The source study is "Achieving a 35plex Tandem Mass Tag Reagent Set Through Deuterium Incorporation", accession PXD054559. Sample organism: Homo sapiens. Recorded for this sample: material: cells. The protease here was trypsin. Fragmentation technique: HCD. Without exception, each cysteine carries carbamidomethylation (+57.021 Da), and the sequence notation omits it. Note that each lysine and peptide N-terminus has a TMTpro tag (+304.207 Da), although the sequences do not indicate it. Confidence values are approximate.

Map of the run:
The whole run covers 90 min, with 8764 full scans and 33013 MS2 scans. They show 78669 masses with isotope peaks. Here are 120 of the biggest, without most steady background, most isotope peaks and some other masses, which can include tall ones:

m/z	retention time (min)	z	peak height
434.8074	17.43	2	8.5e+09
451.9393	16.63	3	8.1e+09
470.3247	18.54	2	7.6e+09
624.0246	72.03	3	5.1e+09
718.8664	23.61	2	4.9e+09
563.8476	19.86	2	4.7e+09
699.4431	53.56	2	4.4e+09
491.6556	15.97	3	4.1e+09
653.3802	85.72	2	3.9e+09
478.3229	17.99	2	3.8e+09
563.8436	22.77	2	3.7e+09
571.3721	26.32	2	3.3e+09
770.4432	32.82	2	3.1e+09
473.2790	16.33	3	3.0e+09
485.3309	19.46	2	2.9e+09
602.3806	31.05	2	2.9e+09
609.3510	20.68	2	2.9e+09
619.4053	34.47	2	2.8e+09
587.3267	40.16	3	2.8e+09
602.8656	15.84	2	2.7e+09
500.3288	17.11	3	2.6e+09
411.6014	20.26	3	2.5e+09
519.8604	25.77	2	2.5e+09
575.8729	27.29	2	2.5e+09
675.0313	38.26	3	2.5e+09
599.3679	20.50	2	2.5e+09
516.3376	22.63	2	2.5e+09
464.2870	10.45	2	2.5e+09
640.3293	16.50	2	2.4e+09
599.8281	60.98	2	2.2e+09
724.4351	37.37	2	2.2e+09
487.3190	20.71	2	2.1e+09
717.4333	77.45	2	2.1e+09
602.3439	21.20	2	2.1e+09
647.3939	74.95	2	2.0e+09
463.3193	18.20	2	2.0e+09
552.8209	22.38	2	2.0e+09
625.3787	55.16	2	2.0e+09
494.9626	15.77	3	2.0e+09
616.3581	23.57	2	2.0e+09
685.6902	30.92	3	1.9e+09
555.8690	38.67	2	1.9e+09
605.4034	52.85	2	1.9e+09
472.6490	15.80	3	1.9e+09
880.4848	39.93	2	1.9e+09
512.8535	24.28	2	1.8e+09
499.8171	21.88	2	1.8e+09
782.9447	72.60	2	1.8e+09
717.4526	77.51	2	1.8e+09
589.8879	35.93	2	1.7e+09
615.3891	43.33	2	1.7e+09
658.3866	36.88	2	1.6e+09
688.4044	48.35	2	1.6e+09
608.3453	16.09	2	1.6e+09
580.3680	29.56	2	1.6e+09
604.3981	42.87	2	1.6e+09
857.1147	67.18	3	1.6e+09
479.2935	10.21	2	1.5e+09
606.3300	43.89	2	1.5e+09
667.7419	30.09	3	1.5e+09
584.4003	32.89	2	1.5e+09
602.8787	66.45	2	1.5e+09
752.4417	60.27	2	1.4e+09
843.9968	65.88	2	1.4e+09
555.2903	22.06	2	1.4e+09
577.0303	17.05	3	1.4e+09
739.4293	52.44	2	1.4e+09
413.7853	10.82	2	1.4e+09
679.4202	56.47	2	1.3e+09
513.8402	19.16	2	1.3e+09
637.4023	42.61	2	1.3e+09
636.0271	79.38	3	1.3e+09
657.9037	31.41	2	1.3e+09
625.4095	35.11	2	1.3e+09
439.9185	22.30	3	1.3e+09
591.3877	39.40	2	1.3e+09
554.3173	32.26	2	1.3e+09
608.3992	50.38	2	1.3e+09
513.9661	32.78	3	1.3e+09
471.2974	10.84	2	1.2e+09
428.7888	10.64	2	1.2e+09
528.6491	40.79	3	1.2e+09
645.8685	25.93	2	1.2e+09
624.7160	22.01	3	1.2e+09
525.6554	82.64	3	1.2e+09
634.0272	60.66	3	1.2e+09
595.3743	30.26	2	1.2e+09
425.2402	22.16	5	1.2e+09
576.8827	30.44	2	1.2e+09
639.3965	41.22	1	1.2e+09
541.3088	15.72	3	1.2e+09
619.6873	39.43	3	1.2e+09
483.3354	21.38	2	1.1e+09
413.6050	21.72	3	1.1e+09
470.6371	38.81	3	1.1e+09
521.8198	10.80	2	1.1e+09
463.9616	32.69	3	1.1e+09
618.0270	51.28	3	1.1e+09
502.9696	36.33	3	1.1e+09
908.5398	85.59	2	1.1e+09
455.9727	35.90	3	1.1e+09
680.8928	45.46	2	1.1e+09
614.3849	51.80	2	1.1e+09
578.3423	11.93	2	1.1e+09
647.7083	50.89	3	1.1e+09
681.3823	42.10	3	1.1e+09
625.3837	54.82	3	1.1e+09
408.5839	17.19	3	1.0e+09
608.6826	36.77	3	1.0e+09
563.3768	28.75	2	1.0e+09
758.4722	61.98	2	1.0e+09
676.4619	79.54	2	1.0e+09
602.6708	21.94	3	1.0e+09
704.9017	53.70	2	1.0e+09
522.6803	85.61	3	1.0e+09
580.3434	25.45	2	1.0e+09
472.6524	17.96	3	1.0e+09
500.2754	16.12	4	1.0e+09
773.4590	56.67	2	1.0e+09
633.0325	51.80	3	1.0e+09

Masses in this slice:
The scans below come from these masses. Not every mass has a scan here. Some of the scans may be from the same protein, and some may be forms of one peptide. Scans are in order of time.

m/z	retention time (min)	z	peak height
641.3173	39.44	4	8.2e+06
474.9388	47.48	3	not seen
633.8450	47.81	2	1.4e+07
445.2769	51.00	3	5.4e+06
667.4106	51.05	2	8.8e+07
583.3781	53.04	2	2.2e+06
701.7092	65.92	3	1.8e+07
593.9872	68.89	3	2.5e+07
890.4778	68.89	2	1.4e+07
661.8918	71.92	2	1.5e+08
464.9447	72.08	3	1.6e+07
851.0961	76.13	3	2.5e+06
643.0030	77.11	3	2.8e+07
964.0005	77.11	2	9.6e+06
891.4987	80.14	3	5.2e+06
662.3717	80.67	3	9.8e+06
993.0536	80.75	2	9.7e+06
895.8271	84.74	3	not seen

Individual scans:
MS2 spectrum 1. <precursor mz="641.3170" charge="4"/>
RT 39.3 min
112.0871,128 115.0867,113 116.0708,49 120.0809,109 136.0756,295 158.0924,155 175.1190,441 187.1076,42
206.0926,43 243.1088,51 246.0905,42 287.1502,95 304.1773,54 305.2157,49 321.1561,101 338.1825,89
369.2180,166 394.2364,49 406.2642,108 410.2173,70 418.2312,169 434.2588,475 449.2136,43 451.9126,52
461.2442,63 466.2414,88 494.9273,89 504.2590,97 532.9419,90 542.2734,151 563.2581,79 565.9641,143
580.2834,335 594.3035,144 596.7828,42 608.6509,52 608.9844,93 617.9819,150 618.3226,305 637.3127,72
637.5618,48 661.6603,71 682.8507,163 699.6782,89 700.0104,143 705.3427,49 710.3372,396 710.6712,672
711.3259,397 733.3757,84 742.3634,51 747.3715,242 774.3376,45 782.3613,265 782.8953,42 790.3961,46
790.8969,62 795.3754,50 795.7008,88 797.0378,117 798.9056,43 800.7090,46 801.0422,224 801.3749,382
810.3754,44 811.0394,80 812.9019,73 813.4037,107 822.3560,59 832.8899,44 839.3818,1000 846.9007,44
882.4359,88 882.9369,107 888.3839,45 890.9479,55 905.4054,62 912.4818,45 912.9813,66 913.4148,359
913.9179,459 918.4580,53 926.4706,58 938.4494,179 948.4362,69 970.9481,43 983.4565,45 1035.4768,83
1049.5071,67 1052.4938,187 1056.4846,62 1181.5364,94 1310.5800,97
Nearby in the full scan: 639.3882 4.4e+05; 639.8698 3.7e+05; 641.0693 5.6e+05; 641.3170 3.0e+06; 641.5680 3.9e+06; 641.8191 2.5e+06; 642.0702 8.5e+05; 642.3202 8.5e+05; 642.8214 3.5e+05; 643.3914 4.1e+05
Peaks accounted for: [(112.0871, "Imm-R-17"), (120.0809, "Imm-F"), (136.0756, "Imm-Y"), (158.0924, "y1-17"), (175.1190, "y1"), (243.1088, "int NQ"), (246.0905, "int MN"), (304.1773, "int FR"), (305.2157, "cleaved tag"), (321.1561, "y2-17"), (338.1825, "y2"), (369.2180, "b3(2+)"), (406.2642, "a1"), (418.2312, "b7(3+)"), (434.2588, "b1"), (449.2136, "y3-17"), (461.2442, "b8(3+)"), (466.2414, "y3"), (504.2590, "b9(3+)"), (542.2734, "b10(3+)"), (563.2581, "y4-17"), (580.2834, "y4"), (594.3035, "b12(3+)"), (617.9819, "b13(3+)"), (618.3226, "b7-17(2+)"), (661.6603, "b14(3+)"), (682.8507, "b8-17(2+)"), (699.6782, "b15(3+)"), (700.0104, "b15(3+)+i"), (710.3372, "y17(3+)"), (710.6712, "y17(3+)+i"), (711.3259, "y5"), (742.3634, "b16(3+)"), (747.3715, "b9-17(2+)"), (774.3376, "int PFRDEE"), (782.3613, "y6"), (812.9019, "b10(2+)"), (813.4037, "b10(2+)+i"), (822.3560, "y7-17"), (839.3818, "y7"), (882.4359, "b12-17(2+)"), (882.9369, "b12-17(2+)+i"), (890.9479, "b12(2+)"), (913.4148, "y15(2+)"), (913.9179, "y15(2+)+i"), (926.4706, "b13(2+)"), (938.4494, "y8"), (1035.4768, "y9-17"), (1052.4938, "y9"), (1056.4846, "y17-17(2+)"), (1181.5364, "y10"), (1310.5800, "y11")]
Best hit: EFRPFRDEENVGAMNQYR
Match probability: 0.99
Other possibilities: -
From: Serine/threonine-protein kinase RIO2 (RIOK2, Q9BVS4)

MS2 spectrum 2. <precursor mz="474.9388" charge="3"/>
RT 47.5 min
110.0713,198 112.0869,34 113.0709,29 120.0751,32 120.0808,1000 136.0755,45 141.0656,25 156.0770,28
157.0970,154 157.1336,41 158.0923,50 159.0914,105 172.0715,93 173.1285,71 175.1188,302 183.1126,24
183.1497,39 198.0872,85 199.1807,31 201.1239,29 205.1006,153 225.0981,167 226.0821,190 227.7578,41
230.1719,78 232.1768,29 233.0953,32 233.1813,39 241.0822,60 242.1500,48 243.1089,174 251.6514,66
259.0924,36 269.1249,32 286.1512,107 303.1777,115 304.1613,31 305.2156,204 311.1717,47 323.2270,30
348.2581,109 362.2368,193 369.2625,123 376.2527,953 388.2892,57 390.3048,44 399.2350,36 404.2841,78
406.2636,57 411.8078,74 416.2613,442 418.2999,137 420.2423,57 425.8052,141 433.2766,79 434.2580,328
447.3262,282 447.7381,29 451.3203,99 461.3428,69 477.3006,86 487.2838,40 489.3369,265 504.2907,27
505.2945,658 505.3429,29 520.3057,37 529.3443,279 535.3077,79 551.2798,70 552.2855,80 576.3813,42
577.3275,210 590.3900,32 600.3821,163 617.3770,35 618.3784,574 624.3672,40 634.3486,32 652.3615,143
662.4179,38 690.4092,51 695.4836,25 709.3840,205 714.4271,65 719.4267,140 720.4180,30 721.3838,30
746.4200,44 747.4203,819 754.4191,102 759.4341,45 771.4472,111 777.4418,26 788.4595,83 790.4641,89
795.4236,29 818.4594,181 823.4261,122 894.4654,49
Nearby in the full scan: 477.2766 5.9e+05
Peaks accounted for: [(112.0869, "Imm-R-17"), (120.0808, "Imm-F"), (158.0923, "y1-17"), (175.1188, "y1"), (243.1089, "int GNA"), (286.1512, "y2-17"), (303.1777, "y2"), (305.2156, "cleaved tag"), (399.2350, "y3-17"), (406.2636, "a1"), (416.2613, "y3"), (434.2580, "b1"), (477.3006, "a2"), (487.2838, "b2-18"), (505.2945, "b2"), (529.3443, "y4"), (600.3821, "y5"), (624.3672, "a3"), (634.3486, "b3-18"), (652.3615, "b3"), (709.3840, "b4"), (714.4271, "y6"), (754.4191, "y7-17"), (771.4472, "y7"), (823.4261, "b5"), (894.4654, "b6")]
Best hit: EAFGNALLQR
Match probability: 0.99
Other possibilities: -
From: GSK3B-interacting protein (GSKIP, Q9P0R6)

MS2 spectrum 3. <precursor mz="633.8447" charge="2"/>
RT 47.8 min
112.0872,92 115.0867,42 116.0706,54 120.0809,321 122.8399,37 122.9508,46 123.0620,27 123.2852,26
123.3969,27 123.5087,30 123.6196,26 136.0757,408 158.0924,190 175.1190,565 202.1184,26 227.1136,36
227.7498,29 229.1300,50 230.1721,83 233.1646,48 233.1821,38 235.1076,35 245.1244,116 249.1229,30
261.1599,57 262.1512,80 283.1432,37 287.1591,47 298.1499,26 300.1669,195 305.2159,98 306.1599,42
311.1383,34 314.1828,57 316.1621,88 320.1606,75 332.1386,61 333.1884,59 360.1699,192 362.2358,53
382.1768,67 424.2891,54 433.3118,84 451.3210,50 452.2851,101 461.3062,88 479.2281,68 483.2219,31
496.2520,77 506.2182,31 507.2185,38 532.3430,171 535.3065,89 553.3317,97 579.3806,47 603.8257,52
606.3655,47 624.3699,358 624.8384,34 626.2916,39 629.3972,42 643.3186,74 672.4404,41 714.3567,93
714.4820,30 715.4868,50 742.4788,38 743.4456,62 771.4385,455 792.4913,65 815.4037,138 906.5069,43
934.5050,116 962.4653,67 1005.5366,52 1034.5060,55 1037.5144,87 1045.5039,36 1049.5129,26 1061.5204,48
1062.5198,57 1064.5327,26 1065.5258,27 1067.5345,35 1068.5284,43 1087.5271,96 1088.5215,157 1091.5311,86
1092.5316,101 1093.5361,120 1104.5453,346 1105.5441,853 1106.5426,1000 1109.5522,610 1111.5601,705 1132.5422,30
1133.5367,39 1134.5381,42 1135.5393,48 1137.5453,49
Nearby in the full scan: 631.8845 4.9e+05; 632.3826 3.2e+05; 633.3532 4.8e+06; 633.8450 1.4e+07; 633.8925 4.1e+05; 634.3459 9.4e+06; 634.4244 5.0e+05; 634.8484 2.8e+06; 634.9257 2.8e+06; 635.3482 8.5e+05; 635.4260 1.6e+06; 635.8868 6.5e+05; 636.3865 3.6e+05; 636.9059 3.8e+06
Peaks accounted for: [(112.0872, "Imm-R-17"), (120.0809, "Imm-F"), (136.0757, "Imm-Y"), (158.0924, "y1-17"), (175.1190, "y1"), (245.1244, "y2-17"), (262.1512, "y2"), (305.2159, "cleaved tag"), (316.1621, "y3-17"), (320.1606, "int TAF"), (333.1884, "y3"), (382.1768, "int AFY"), (424.2891, "a1"), (452.2851, "b1"), (479.2281, "y4-17"), (483.2219, "int TAFY"), (496.2520, "y4"), (553.3317, "b2"), (624.3699, "b3"), (624.8384, "p-18(2+)"), (626.2916, "y5-17"), (643.3186, "y5"), (714.3567, "y6"), (743.4456, "a4"), (771.4385, "b4"), (815.4037, "y7"), (906.5069, "a5"), (934.5050, "b5"), (1005.5366, "b6")]
Best hit: FTAFYASR
Match probability: 0.99
Other possibilities: -
From: Cullin-1 (CUL1, Q13616)

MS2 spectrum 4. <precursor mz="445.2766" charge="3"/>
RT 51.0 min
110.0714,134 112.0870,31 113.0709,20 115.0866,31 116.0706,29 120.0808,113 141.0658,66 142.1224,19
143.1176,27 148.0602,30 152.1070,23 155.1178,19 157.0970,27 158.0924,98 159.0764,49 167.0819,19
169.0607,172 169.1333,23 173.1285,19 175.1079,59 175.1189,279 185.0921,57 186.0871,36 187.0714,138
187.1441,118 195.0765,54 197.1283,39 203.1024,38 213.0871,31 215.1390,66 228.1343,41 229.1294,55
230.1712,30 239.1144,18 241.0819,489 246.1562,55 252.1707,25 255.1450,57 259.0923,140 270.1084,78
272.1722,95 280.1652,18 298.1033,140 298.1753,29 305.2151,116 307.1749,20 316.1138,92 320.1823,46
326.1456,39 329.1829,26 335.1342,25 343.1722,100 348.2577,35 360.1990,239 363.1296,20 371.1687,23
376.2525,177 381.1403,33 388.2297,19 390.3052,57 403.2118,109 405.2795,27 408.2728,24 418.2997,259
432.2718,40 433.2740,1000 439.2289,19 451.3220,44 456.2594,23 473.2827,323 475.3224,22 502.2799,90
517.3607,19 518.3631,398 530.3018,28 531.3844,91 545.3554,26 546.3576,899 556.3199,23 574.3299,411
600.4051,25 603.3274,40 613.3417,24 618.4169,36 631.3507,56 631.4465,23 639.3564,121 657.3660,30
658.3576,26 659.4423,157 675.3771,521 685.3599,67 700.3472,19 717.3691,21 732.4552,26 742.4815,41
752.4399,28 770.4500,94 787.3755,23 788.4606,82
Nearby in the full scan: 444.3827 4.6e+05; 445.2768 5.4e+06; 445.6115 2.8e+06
Peaks accounted for: [(112.0870, "Imm-R-17"), (158.0924, "y1-17"), (175.1079, "int TT-28"), (175.1189, "y1"), (185.0921, "int TT-18"), (186.0871, "int NA"), (187.1441, "int LT-28"), (197.1283, "int LT-18"), (203.1024, "int TT"), (215.1390, "int LT"), (228.1343, "int LN"), (229.1294, "y2-17"), (246.1562, "y2"), (305.2151, "cleaved tag"), (329.1829, "int TLN"), (343.1722, "y3-17"), (348.2577, "a1"), (360.1990, "y3"), (376.2525, "b1"), (405.2795, "a2"), (433.2740, "b2"), (456.2594, "y4-17"), (473.2827, "y4"), (518.3631, "a3"), (546.3576, "b3"), (556.3199, "y5-18"), (574.3299, "y5"), (631.4465, "a4"), (657.3660, "y6-18"), (658.3576, "y6-17"), (659.4423, "b4"), (675.3771, "y6"), (742.4815, "b5-18"), (770.4500, "y7-18"), (788.4606, "y7")]
Best hit: AGILTTLNAR
Match probability: 0.99
Other possibilities: -
From: DNA replication licensing factor MCM7 (MCM7, P33993)

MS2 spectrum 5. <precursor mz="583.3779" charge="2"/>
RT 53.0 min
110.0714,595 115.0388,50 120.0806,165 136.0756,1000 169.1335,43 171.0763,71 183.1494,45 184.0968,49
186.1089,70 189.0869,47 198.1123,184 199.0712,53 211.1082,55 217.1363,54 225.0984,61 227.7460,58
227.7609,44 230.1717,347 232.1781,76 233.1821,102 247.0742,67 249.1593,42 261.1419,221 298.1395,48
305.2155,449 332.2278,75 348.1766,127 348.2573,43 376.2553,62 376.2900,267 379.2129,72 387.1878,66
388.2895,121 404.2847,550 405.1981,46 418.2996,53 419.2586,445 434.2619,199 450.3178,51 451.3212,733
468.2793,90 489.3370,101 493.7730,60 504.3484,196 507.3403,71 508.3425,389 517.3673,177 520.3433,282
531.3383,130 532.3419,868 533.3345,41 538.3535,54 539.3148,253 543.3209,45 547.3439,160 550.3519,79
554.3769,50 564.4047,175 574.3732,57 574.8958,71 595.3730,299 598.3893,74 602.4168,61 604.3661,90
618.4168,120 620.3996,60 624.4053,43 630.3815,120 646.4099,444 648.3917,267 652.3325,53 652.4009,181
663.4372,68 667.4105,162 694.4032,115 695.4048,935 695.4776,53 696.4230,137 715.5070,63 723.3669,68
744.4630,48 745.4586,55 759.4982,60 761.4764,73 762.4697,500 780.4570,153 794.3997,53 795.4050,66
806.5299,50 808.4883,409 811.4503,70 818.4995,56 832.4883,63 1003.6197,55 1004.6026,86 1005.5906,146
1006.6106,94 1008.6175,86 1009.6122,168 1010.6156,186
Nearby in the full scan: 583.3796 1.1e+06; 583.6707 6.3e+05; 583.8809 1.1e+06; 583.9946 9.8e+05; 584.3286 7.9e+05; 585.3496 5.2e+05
Peaks accounted for: no ion series assigned
Best hit: no peptide assigned

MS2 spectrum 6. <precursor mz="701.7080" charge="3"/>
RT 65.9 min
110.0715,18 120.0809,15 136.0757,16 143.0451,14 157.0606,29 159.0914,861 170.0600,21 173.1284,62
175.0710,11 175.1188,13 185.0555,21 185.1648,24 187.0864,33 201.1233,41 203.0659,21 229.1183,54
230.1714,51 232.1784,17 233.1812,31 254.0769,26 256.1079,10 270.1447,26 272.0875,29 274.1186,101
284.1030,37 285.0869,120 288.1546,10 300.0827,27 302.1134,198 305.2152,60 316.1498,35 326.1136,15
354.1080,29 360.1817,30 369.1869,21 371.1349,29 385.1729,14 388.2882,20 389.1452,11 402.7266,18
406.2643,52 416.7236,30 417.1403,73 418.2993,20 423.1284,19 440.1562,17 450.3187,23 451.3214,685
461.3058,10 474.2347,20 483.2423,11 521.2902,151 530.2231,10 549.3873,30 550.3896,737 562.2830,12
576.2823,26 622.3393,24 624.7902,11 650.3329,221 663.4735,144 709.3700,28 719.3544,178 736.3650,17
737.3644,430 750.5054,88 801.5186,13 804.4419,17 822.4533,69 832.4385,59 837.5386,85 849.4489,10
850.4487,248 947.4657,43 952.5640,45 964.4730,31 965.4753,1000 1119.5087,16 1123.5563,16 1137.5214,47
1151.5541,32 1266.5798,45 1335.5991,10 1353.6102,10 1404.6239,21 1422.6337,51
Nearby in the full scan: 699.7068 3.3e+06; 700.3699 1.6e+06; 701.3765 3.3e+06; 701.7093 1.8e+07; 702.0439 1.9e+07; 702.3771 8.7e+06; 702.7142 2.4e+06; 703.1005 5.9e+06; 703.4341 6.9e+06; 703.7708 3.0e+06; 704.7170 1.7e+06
Peaks accounted for: [(157.0606, "int SS-18"), (159.0914, "Imm-W"), (173.1284, "int SL-28"), (175.0710, "int SS"), (185.0555, "int DS-18"), (201.1233, "int SL"), (203.0659, "int DS"), (229.1183, "int LD"), (270.1447, "int SSL-18"), (274.1186, "int DW-28"), (288.1546, "int SSL"), (302.1134, "int DW"), (305.2152, "cleaved tag"), (316.1498, "int SLD"), (371.1349, "int WDS-18"), (389.1452, "int WDS"), (406.2643, "b1"), (417.1403, "int DWD"), (451.3214, "y1"), (521.2902, "b2"), (530.2231, "int LDWD"), (550.3896, "y2"), (622.3393, "a3"), (650.3329, "b3"), (663.4735, "y3"), (709.3700, "a4"), (719.3544, "b4-18"), (737.3644, "b4"), (750.5054, "y4"), (822.4533, "a5"), (832.4385, "b5-18"), (837.5386, "y5"), (850.4487, "b5"), (947.4657, "b6-18"), (952.5640, "y6"), (965.4753, "b6"), (1123.5563, "a7"), (1151.5541, "b7"), (1266.5798, "b8"), (1335.5991, "b9-18"), (1353.6102, "b9"), (1422.6337, "b10-18")]
Best hit: TDESLDWDSSLVK
Match probability: 0.99
Other possibilities: -
From: Rac GTPase-activating protein 1 (RACGAP1, Q9H0H5)

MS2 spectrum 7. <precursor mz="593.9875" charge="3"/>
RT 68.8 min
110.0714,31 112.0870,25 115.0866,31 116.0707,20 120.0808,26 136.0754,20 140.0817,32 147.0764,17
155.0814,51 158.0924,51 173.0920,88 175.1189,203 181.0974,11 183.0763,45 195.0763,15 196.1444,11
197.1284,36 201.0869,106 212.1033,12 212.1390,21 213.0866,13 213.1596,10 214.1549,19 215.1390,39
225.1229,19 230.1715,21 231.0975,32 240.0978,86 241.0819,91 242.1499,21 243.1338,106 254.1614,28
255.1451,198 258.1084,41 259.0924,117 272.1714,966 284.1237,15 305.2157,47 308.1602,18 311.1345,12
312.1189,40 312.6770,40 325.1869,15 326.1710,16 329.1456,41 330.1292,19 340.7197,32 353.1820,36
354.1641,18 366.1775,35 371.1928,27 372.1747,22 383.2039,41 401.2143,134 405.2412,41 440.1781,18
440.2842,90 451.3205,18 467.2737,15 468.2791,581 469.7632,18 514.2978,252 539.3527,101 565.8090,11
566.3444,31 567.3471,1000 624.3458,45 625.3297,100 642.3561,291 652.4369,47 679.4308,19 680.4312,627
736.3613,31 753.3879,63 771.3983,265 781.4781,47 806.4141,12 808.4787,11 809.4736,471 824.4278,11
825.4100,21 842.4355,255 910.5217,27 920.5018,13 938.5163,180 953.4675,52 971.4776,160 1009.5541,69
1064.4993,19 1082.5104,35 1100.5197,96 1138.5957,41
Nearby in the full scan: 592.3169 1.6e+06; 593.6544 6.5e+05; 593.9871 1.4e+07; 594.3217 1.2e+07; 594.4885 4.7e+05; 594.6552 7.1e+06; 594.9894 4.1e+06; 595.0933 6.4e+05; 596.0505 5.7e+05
Peaks accounted for: [(112.0870, "Imm-R-17"), (136.0754, "Imm-Y"), (158.0924, "y1-17"), (173.0920, "int EA-28"), (175.1189, "y1"), (183.0763, "int EA-18"), (201.0869, "int EA"), (213.1596, "int VL"), (214.1549, "int QL-28"), (215.1390, "int LE-28"), (225.1229, "int LE-18"), (231.0975, "int EE-28"), (240.0978, "int EQ-18"), (241.0819, "int EE-18"), (242.1499, "int QL"), (243.1338, "int LE"), (254.1614, "y2-18"), (255.1451, "y2-17"), (258.1084, "int EQ"), (259.0924, "int EE"), (272.1714, "y2"), (305.2157, "cleaved tag"), (311.1345, "int AEQ-18"), (312.1189, "int EEA-18"), (312.6770, "y5-18(2+)"), (329.1456, "int AEQ"), (330.1292, "int EEA"), (353.1820, "int EQL-18"), (354.1641, "int LEE-18"), (371.1928, "int EQL"), (372.1747, "int LEE"), (383.2039, "y3-18"), (401.2143, "y3"), (440.2842, "a1"), (468.2791, "b1"), (514.2978, "y4"), (539.3527, "a2"), (567.3471, "b2"), (624.3458, "y5-18"), (625.3297, "y5-17"), (642.3561, "y5"), (652.4369, "a3"), (680.4312, "b3"), (753.3879, "y6-18"), (771.3983, "y6"), (781.4781, "a4"), (809.4736, "b4"), (824.4278, "y7-18"), (825.4100, "y7-17"), (842.4355, "y7"), (910.5217, "a5"), (920.5018, "b5-18"), (938.5163, "b5"), (953.4675, "y8-18"), (971.4776, "y8"), (1009.5541, "b6"), (1082.5104, "y9-18"), (1100.5197, "y9"), (1138.5957, "b7")]
Best hit: YVLEEAEQLEPR
Match probability: 0.99
Other possibilities: -
From: Pre-mRNA-splicing factor 38A (PRPF38A, Q8NAV1)

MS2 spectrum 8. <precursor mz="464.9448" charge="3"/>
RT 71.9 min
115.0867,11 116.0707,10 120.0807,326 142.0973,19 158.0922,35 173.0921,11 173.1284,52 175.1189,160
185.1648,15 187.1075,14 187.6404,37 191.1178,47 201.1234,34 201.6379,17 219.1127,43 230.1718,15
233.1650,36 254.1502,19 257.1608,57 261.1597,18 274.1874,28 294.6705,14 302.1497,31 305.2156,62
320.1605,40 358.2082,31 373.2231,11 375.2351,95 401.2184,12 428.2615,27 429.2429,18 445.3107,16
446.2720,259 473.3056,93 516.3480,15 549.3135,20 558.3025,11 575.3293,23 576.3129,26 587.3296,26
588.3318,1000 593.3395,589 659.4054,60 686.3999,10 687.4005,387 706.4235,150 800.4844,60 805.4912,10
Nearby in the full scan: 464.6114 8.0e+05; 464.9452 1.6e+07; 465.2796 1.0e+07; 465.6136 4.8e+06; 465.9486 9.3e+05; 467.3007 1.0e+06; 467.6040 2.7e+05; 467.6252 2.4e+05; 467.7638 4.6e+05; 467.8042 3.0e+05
Peaks accounted for: [(120.0807, "Imm-F"), (158.0922, "y1-17"), (173.0921, "int AT"), (173.1284, "int TV-28"), (175.1189, "y1"), (191.1178, "int FA-28"), (201.1234, "int TV"), (219.1127, "int FA"), (233.1650, "int IF-28"), (257.1608, "y2-17"), (261.1597, "int IF"), (274.1874, "y2"), (302.1497, "int FAT-18"), (305.2156, "cleaved tag"), (320.1605, "int FAT"), (358.2082, "y3-17"), (375.2351, "y3"), (428.2615, "y4-18"), (429.2429, "y4-17"), (445.3107, "a2"), (446.2720, "y4"), (473.3056, "b2"), (575.3293, "y5-18"), (576.3129, "y5-17"), (588.3318, "b3"), (593.3395, "y5"), (659.4054, "a4"), (687.4005, "b4"), (706.4235, "y6"), (800.4844, "b5"), (805.4912, "y7")]
Best hit: PADVIFATVR
Match probability: 0.99
Other possibilities: -
From: DNA replication licensing factor MCM7 (MCM7, P33993)

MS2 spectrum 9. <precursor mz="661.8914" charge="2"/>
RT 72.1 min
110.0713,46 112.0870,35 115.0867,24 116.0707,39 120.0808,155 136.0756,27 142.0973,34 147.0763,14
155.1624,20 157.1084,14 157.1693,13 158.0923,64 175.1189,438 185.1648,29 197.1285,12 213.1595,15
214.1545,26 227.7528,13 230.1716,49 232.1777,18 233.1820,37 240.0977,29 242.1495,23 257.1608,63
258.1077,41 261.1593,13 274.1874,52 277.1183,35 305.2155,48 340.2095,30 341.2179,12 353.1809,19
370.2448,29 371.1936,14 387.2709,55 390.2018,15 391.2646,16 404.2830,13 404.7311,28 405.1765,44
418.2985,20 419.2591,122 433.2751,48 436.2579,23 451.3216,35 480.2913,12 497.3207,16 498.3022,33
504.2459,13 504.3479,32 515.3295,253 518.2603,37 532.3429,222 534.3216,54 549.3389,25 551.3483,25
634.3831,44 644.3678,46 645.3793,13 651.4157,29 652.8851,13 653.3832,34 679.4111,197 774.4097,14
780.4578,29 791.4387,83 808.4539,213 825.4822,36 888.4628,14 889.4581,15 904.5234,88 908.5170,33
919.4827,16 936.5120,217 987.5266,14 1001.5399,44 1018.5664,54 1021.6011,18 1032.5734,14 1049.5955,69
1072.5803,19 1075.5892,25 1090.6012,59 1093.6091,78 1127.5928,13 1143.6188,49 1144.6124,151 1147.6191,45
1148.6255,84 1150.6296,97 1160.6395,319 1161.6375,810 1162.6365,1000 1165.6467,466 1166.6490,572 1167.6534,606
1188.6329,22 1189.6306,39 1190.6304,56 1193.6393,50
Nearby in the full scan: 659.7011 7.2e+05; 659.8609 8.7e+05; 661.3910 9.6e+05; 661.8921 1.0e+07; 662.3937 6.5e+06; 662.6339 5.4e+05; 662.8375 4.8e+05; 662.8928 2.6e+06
Peaks accounted for: [(112.0870, "Imm-R-17"), (120.0808, "Imm-F"), (157.1084, "y1-18"), (158.0923, "y1-17"), (175.1189, "y1"), (257.1608, "y2-17"), (274.1874, "y2"), (305.2155, "cleaved tag"), (341.2179, "int QLV"), (353.1809, "int EQL-18"), (370.2448, "y3-17"), (371.1936, "int EQL"), (387.2709, "y3"), (390.2018, "int LFE"), (391.2646, "a1"), (405.1765, "int FEQ"), (419.2591, "b1"), (497.3207, "y4-18"), (498.3022, "y4-17"), (504.3479, "a2"), (515.3295, "y4"), (518.2603, "int LFEQ"), (532.3429, "b2"), (644.3678, "y5"), (651.4157, "a3"), (652.8851, "p-18(2+)"), (653.3832, "p-17(2+)"), (679.4111, "b3"), (774.4097, "y6-17"), (780.4578, "a4"), (791.4387, "y6"), (808.4539, "b4"), (904.5234, "y7"), (908.5170, "a5"), (919.4827, "b5-17"), (936.5120, "b5"), (1021.6011, "a6"), (1032.5734, "b6-17"), (1049.5955, "b6")]
Best hit: NLFEQLVR
Match probability: 0.99
Other possibilities: -
From: Rac GTPase-activating protein 1 (RACGAP1, Q9H0H5)

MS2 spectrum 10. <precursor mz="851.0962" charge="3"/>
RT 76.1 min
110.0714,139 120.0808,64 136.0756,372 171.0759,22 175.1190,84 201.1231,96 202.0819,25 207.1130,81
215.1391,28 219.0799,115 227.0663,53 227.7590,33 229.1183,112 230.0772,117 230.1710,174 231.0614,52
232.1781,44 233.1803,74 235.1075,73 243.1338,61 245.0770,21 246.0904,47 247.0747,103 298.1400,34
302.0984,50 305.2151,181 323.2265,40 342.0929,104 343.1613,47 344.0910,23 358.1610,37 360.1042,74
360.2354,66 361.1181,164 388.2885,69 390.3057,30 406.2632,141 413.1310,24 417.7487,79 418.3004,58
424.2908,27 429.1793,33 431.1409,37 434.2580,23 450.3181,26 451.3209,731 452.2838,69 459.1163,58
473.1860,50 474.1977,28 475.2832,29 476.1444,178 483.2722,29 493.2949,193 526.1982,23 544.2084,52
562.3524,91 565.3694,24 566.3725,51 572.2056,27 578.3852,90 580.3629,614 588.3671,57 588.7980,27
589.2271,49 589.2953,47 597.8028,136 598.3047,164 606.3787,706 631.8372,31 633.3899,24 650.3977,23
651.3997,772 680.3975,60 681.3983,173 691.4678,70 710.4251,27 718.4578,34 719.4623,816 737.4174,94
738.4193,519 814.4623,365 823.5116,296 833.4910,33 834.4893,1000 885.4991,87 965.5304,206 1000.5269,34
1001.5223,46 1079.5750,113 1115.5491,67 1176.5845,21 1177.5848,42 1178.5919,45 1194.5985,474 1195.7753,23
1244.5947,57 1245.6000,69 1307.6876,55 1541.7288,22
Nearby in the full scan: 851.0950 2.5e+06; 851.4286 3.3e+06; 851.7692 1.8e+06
Peaks accounted for: [(136.0756, "Imm-Y"), (201.1231, "int SL"), (202.0819, "int ND-28"), (207.1130, "int AY-28"), (215.1391, "int IE-28"), (219.0799, "int DM-28"), (227.0663, "int ED-18"), (229.1183, "int ID"), (230.0772, "int ND"), (231.0614, "int DD"), (235.1075, "int AY"), (243.1338, "int IE"), (245.0770, "int ED"), (246.0904, "int MN"), (247.0747, "int DM"), (302.0984, "int DDA"), (305.2151, "cleaved tag"), (342.0929, "int EDD-18"), (343.1613, "int NDI"), (358.1610, "int DIE"), (360.1042, "int EDD"), (361.1181, "int DMN"), (406.2632, "b1"), (431.1409, "int EDDA"), (451.3209, "y1"), (473.1860, "int DIED"), (475.2832, "b2-18"), (476.1444, "int DMND"), (493.2949, "b2"), (562.3524, "y2-18"), (578.3852, "a3"), (580.3629, "y2"), (588.3671, "b3-18"), (606.3787, "b3"), (633.3899, "y3-18"), (651.3997, "y3"), (691.4678, "a4"), (719.4623, "b4"), (814.4623, "y4"), (834.4893, "b5"), (885.4991, "y5"), (965.5304, "b6"), (1000.5269, "y6"), (1079.5750, "b7"), (1115.5491, "y7"), (1176.5845, "b8-18"), (1194.5985, "b8"), (1244.5947, "y8"), (1245.6000, "y8+i"), (1307.6876, "b9")]
Best hit: TSLIDMNDIEDDAYAEK
Match probability: 0.99
Other possibilities: -
From: F-box/LRR-repeat protein 4 (FBXL4, Q9UKA2)

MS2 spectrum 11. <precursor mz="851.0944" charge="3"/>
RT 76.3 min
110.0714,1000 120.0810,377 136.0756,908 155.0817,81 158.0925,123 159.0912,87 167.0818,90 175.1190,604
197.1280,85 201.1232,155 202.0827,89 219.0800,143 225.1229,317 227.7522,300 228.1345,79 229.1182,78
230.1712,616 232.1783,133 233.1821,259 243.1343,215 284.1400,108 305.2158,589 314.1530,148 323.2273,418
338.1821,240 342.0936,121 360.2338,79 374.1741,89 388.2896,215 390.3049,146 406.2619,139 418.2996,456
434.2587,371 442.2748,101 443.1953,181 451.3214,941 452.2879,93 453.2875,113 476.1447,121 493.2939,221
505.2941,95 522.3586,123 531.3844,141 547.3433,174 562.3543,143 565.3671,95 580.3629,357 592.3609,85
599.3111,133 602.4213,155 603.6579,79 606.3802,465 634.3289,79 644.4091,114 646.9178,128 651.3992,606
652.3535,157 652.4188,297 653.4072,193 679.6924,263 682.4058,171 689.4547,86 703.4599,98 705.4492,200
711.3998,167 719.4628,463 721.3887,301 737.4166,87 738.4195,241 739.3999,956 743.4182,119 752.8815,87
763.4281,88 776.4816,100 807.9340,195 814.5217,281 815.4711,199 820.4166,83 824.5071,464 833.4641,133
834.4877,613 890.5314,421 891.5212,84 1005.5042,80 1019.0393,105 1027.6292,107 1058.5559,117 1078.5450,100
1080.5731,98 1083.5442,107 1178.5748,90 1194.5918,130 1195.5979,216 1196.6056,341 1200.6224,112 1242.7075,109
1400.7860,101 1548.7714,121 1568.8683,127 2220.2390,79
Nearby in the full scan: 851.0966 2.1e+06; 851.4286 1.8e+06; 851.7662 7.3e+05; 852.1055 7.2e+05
The same precursor as scan 10 and at about the same time. The peaks in common include that scan's b2, b3, b4, b5, b8, y1, y2 and y3.
Peaks accounted for: [(136.0756, "Imm-Y"), (305.2158, "cleaved tag"), (406.2619, "b1"), (451.3214, "y1"), (476.1447, "int DMND"), (493.2939, "b2"), (562.3543, "y2-18"), (580.3629, "y2"), (606.3802, "b3"), (651.3992, "y3"), (719.4628, "b4"), (834.4877, "b5"), (1194.5918, "b8")]
Best hit: TSLIDMNDIEDDAYAEK
Match probability: 0.99
Other possibilities: -
From: F-box/LRR-repeat protein 4 (FBXL4, Q9UKA2)

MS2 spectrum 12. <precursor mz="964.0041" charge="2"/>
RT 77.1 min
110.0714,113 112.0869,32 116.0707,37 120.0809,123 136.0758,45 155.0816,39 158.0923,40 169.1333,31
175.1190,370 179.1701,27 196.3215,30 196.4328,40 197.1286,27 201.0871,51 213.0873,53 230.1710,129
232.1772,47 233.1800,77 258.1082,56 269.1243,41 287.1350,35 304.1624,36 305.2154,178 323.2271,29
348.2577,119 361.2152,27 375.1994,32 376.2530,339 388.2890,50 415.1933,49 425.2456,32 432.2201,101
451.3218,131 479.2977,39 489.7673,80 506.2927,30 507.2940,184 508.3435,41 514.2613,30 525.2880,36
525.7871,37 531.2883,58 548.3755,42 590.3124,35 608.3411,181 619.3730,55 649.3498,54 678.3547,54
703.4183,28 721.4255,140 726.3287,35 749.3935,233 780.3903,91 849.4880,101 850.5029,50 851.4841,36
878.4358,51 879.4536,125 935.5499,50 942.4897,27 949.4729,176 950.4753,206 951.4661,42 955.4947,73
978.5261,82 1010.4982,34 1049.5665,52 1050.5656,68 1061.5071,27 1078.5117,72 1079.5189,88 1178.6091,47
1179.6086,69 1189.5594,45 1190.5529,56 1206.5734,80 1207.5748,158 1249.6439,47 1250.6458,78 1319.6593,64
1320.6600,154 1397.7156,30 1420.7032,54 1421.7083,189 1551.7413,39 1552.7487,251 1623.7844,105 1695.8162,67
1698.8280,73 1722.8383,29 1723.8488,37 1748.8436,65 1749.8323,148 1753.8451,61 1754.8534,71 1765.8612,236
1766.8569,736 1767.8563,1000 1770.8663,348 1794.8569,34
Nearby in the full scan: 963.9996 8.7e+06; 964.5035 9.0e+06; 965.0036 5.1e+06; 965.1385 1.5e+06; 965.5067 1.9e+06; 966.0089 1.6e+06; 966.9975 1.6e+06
Peaks accounted for: [(112.0869, "Imm-R-17"), (120.0809, "Imm-F"), (158.0923, "y1-17"), (175.1190, "y1"), (258.1082, "int GAE"), (287.1350, "y2-17"), (304.1624, "y2"), (305.2154, "cleaved tag"), (348.2577, "a1"), (375.1994, "y3"), (376.2530, "b1"), (415.1933, "y4-17"), (432.2201, "y4"), (479.2977, "a2"), (507.2940, "b2"), (514.2613, "y5-17"), (531.2883, "y5"), (608.3411, "b3"), (678.3547, "y6"), (703.4183, "b4-18"), (721.4255, "b4"), (749.3935, "y7"), (849.4880, "b5"), (878.4358, "y8"), (949.4729, "y9"), (950.4753, "y9+i"), (955.4947, "p-17(2+)"), (978.5261, "b6"), (1049.5665, "b7"), (1050.5656, "b7+i"), (1078.5117, "y10"), (1079.5189, "y10+i"), (1178.6091, "b8"), (1189.5594, "y11-17"), (1190.5529, "y11-17+i"), (1206.5734, "y11"), (1249.6439, "b9"), (1319.6593, "y12"), (1420.7032, "y13"), (1551.7413, "y14")]
Best hit: AMTLQEAEAFVGAER
Match probability: 0.99
Other possibilities: -
From: Plexin-B2 (PLXNB2, O15031)

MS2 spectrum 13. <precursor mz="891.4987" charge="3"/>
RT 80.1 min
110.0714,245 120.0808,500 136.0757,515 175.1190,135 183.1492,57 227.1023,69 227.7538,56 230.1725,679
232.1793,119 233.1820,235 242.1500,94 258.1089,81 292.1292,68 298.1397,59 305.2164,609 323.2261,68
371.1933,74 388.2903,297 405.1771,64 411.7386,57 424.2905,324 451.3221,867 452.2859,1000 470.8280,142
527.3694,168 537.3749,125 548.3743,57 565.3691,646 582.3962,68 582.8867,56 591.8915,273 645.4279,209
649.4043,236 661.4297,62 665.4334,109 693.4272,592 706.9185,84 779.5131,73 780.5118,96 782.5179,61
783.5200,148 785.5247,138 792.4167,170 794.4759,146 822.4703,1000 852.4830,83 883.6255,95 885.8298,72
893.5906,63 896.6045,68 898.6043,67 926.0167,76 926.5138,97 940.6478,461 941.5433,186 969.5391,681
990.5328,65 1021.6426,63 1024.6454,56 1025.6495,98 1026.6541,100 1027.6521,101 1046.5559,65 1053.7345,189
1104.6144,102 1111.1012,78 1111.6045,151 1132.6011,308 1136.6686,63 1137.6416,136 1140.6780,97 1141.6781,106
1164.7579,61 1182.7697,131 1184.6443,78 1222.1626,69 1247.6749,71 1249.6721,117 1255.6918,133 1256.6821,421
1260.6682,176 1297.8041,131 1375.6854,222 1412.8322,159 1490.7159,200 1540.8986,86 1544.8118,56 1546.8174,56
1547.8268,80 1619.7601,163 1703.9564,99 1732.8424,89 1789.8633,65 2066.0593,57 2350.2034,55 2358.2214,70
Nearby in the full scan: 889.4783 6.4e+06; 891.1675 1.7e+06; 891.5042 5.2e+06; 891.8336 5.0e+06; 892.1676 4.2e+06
Peaks accounted for: [(120.0808, "Imm-F"), (136.0757, "Imm-Y"), (242.1500, "int LQ"), (258.1089, "int QE"), (292.1292, "int YQ"), (305.2164, "cleaved tag"), (371.1933, "int LQE"), (405.1771, "int QEF"), (424.2905, "a1"), (451.3221, "y1"), (452.2859, "b1"), (470.8280, "y3(2+)"), (527.3694, "y4(2+)"), (537.3749, "a2"), (565.3691, "b2"), (582.8867, "y5-18(2+)"), (591.8915, "y5(2+)"), (649.4043, "y6(2+)"), (665.4334, "a3"), (693.4272, "b3"), (706.9185, "y7(2+)"), (794.4759, "a4"), (822.4703, "b4"), (852.4830, "y9(2+)"), (883.6255, "y2"), (885.8298, "p-17(3+)"), (926.0167, "y10(2+)"), (926.5138, "y10(2+)+i"), (940.6478, "y3"), (941.5433, "a5"), (969.5391, "b5"), (990.5328, "y11(2+)"), (1053.7345, "y4"), (1104.6144, "a6"), (1111.1012, "y13(2+)"), (1111.6045, "y13(2+)+i"), (1132.6011, "b6"), (1164.7579, "y5-18"), (1182.7697, "y5"), (1260.6682, "b7"), (1297.8041, "y6"), (1375.6854, "b8"), (1412.8322, "y7"), (1490.7159, "b9"), (1540.8986, "y8"), (1619.7601, "b10"), (1703.9564, "y9"), (1732.8424, "b11"), (1789.8633, "b12")]
Best hit: FLQEFYQDDELGKK
Match probability: 0.99
Other possibilities: -
From: DNA replication licensing factor MCM7 (MCM7, P33993)

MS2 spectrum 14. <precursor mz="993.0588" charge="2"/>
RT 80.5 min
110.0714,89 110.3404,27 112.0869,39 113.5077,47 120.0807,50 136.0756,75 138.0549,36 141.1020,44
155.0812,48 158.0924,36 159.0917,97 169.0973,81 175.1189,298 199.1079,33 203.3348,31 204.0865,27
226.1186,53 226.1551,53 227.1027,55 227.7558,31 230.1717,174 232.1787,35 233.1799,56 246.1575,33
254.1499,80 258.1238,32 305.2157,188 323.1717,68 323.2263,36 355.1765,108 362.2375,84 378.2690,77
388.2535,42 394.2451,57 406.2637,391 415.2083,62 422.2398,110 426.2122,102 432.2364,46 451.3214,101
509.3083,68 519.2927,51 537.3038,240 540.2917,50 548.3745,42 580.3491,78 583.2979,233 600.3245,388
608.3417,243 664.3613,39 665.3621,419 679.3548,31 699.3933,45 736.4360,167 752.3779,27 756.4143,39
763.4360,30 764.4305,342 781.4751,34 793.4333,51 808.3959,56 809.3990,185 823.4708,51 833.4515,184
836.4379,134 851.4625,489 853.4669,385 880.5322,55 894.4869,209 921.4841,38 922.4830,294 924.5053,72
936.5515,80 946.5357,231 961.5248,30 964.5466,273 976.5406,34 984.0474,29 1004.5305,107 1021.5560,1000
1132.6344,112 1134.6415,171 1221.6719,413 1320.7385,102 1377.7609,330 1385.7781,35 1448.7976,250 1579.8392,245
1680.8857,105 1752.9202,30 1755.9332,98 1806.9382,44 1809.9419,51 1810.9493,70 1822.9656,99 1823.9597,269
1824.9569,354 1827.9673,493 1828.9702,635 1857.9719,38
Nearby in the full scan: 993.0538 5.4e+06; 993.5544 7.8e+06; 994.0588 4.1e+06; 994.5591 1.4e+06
Peaks accounted for: [(112.0869, "Imm-R-17"), (141.1020, "int PA-28"), (155.0812, "int PG"), (158.0924, "y1-17"), (159.0917, "Imm-W"), (169.0973, "int PA"), (175.1189, "y1"), (226.1186, "int APG"), (246.1575, "y2"), (254.1499, "int PGV"), (258.1238, "int AW"), (305.2157, "cleaved tag"), (323.1717, "int PAPG"), (355.1765, "int PAW"), (378.2690, "a1"), (406.2637, "b1"), (415.2083, "y3-17"), (422.2398, "int PAPGV"), (426.2122, "int PAWA"), (432.2364, "y3"), (509.3083, "a2"), (519.2927, "b2-18"), (537.3038, "b2"), (580.3491, "a3"), (583.2979, "y5-17"), (600.3245, "y5"), (608.3417, "b3"), (665.3621, "b4"), (699.3933, "y6"), (736.4360, "a5"), (756.4143, "y7"), (764.4305, "b5"), (823.4708, "a6"), (833.4515, "b6-18"), (836.4379, "y8-17"), (851.4625, "b6"), (853.4669, "y8"), (924.5053, "y9"), (936.5515, "a7"), (946.5357, "b7-18"), (964.5466, "b7"), (984.0474, "p-18(2+)"), (1004.5305, "y10-17"), (1021.5560, "y10"), (1132.6344, "b9"), (1134.6415, "y11"), (1221.6719, "y12"), (1320.7385, "y13"), (1377.7609, "y14"), (1385.7781, "b12"), (1448.7976, "y15"), (1579.8392, "y16")]
Best hit: TMAGVSLPAPGVPAWAR
Match probability: 0.90
Other possibilities: -
From: Male-enhanced antigen 1 (MEA1, Q16626)

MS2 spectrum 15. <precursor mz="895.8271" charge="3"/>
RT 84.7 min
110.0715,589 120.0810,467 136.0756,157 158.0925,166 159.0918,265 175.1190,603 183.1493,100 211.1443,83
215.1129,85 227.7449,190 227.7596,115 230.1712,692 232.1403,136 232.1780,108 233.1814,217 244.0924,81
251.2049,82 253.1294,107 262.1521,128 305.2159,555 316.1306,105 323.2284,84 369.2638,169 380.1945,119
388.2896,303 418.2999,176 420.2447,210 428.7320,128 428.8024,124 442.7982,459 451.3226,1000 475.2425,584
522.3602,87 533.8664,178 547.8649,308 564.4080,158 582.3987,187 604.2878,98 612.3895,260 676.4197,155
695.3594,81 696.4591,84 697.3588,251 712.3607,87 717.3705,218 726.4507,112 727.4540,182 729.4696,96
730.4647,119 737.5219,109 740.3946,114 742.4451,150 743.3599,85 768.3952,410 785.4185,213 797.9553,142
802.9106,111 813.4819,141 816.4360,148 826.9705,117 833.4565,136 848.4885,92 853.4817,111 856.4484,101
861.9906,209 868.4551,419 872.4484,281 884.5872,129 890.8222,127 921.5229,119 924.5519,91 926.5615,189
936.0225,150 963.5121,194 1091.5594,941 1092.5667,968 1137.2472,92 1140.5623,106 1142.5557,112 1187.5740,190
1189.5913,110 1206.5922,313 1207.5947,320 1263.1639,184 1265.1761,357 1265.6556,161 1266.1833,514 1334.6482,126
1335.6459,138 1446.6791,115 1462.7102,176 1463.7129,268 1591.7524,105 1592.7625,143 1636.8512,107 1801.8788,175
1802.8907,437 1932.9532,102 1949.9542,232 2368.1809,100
Peaks accounted for: [(120.0810, "Imm-F"), (158.0925, "y1-17"), (159.0918, "Imm-W"), (175.1190, "y1"), (215.1129, "y2-17"), (232.1403, "y2"), (244.0924, "int DGA"), (305.2159, "cleaved tag"), (369.2638, "b1(2+)"), (442.7982, "b2(2+)"), (475.2425, "y4"), (547.8649, "b4(2+)"), (604.2878, "y5"), (612.3895, "b5(2+)"), (676.4197, "b6(2+)"), (717.3705, "y6"), (737.5219, "b1"), (797.9553, "b8(2+)"), (816.4360, "y7"), (853.4817, "b10-17(2+)"), (861.9906, "b10(2+)"), (884.5872, "b2"), (963.5121, "y8"), (1091.5594, "y10"), (1092.5667, "y10+i"), (1206.5922, "y11"), (1207.5947, "y11+i"), (1334.6482, "y12"), (1335.6459, "y12+i"), (1462.7102, "y13"), (1463.7129, "y13+i"), (1591.7524, "y14"), (1592.7625, "y14+i"), (1801.8788, "y16")]
Best hit: KFPIEQQDGAFVLEGWGR
Match probability: 0.99
Other possibilities: -
From: Non-receptor tyrosine-protein kinase TYK2 (TYK2, P29597)

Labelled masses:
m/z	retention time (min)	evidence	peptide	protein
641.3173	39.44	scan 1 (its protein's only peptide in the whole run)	EFRPFRDEENVGAMNQYR	RIOK2 (rests on one peptide)
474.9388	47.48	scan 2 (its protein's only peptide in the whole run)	EAFGNALLQR	GSKIP (rests on one peptide)
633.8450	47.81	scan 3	FTAFYASR	CUL1
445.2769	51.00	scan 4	AGILTTLNAR	MCM7
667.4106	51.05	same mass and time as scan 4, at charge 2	AGILTTLNAR	MCM7
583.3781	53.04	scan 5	unlabelled	-
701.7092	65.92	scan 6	TDESLDWDSSLVK	RACGAP1
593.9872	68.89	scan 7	YVLEEAEQLEPR	PRPF38A
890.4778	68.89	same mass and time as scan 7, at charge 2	YVLEEAEQLEPR	PRPF38A
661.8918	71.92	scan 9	NLFEQLVR	RACGAP1
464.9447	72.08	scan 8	PADVIFATVR	MCM7
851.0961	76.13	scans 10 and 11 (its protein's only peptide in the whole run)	TSLIDMNDIEDDAYAEK	FBXL4 (rests on one peptide)
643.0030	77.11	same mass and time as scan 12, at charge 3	AMTLQEAEAFVGAER	PLXNB2
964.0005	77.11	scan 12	AMTLQEAEAFVGAER	PLXNB2
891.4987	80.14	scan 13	FLQEFYQDDELGKK	MCM7
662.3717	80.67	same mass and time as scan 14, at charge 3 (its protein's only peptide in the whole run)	TMAGVSLPAPGVPAWAR	MEA1 (rests on one peptide)
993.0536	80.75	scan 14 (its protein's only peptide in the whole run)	TMAGVSLPAPGVPAWAR	MEA1 (rests on one peptide)
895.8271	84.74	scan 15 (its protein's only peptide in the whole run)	KFPIEQQDGAFVLEGWGR	TYK2 (rests on one peptide)

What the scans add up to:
- Scans 4, 8 and 13: 3 peptides of DNA replication licensing factor MCM7 (MCM7, P33993). These scans cover residues 16-29, 472-481 and 657-666 of its 719 residues.
- Scans 6 and 9: 2 peptides of Rac GTPase-activating protein 1 (RACGAP1, Q9H0H5). These scans cover residues 10-17 and 161-173 of its 632 residues.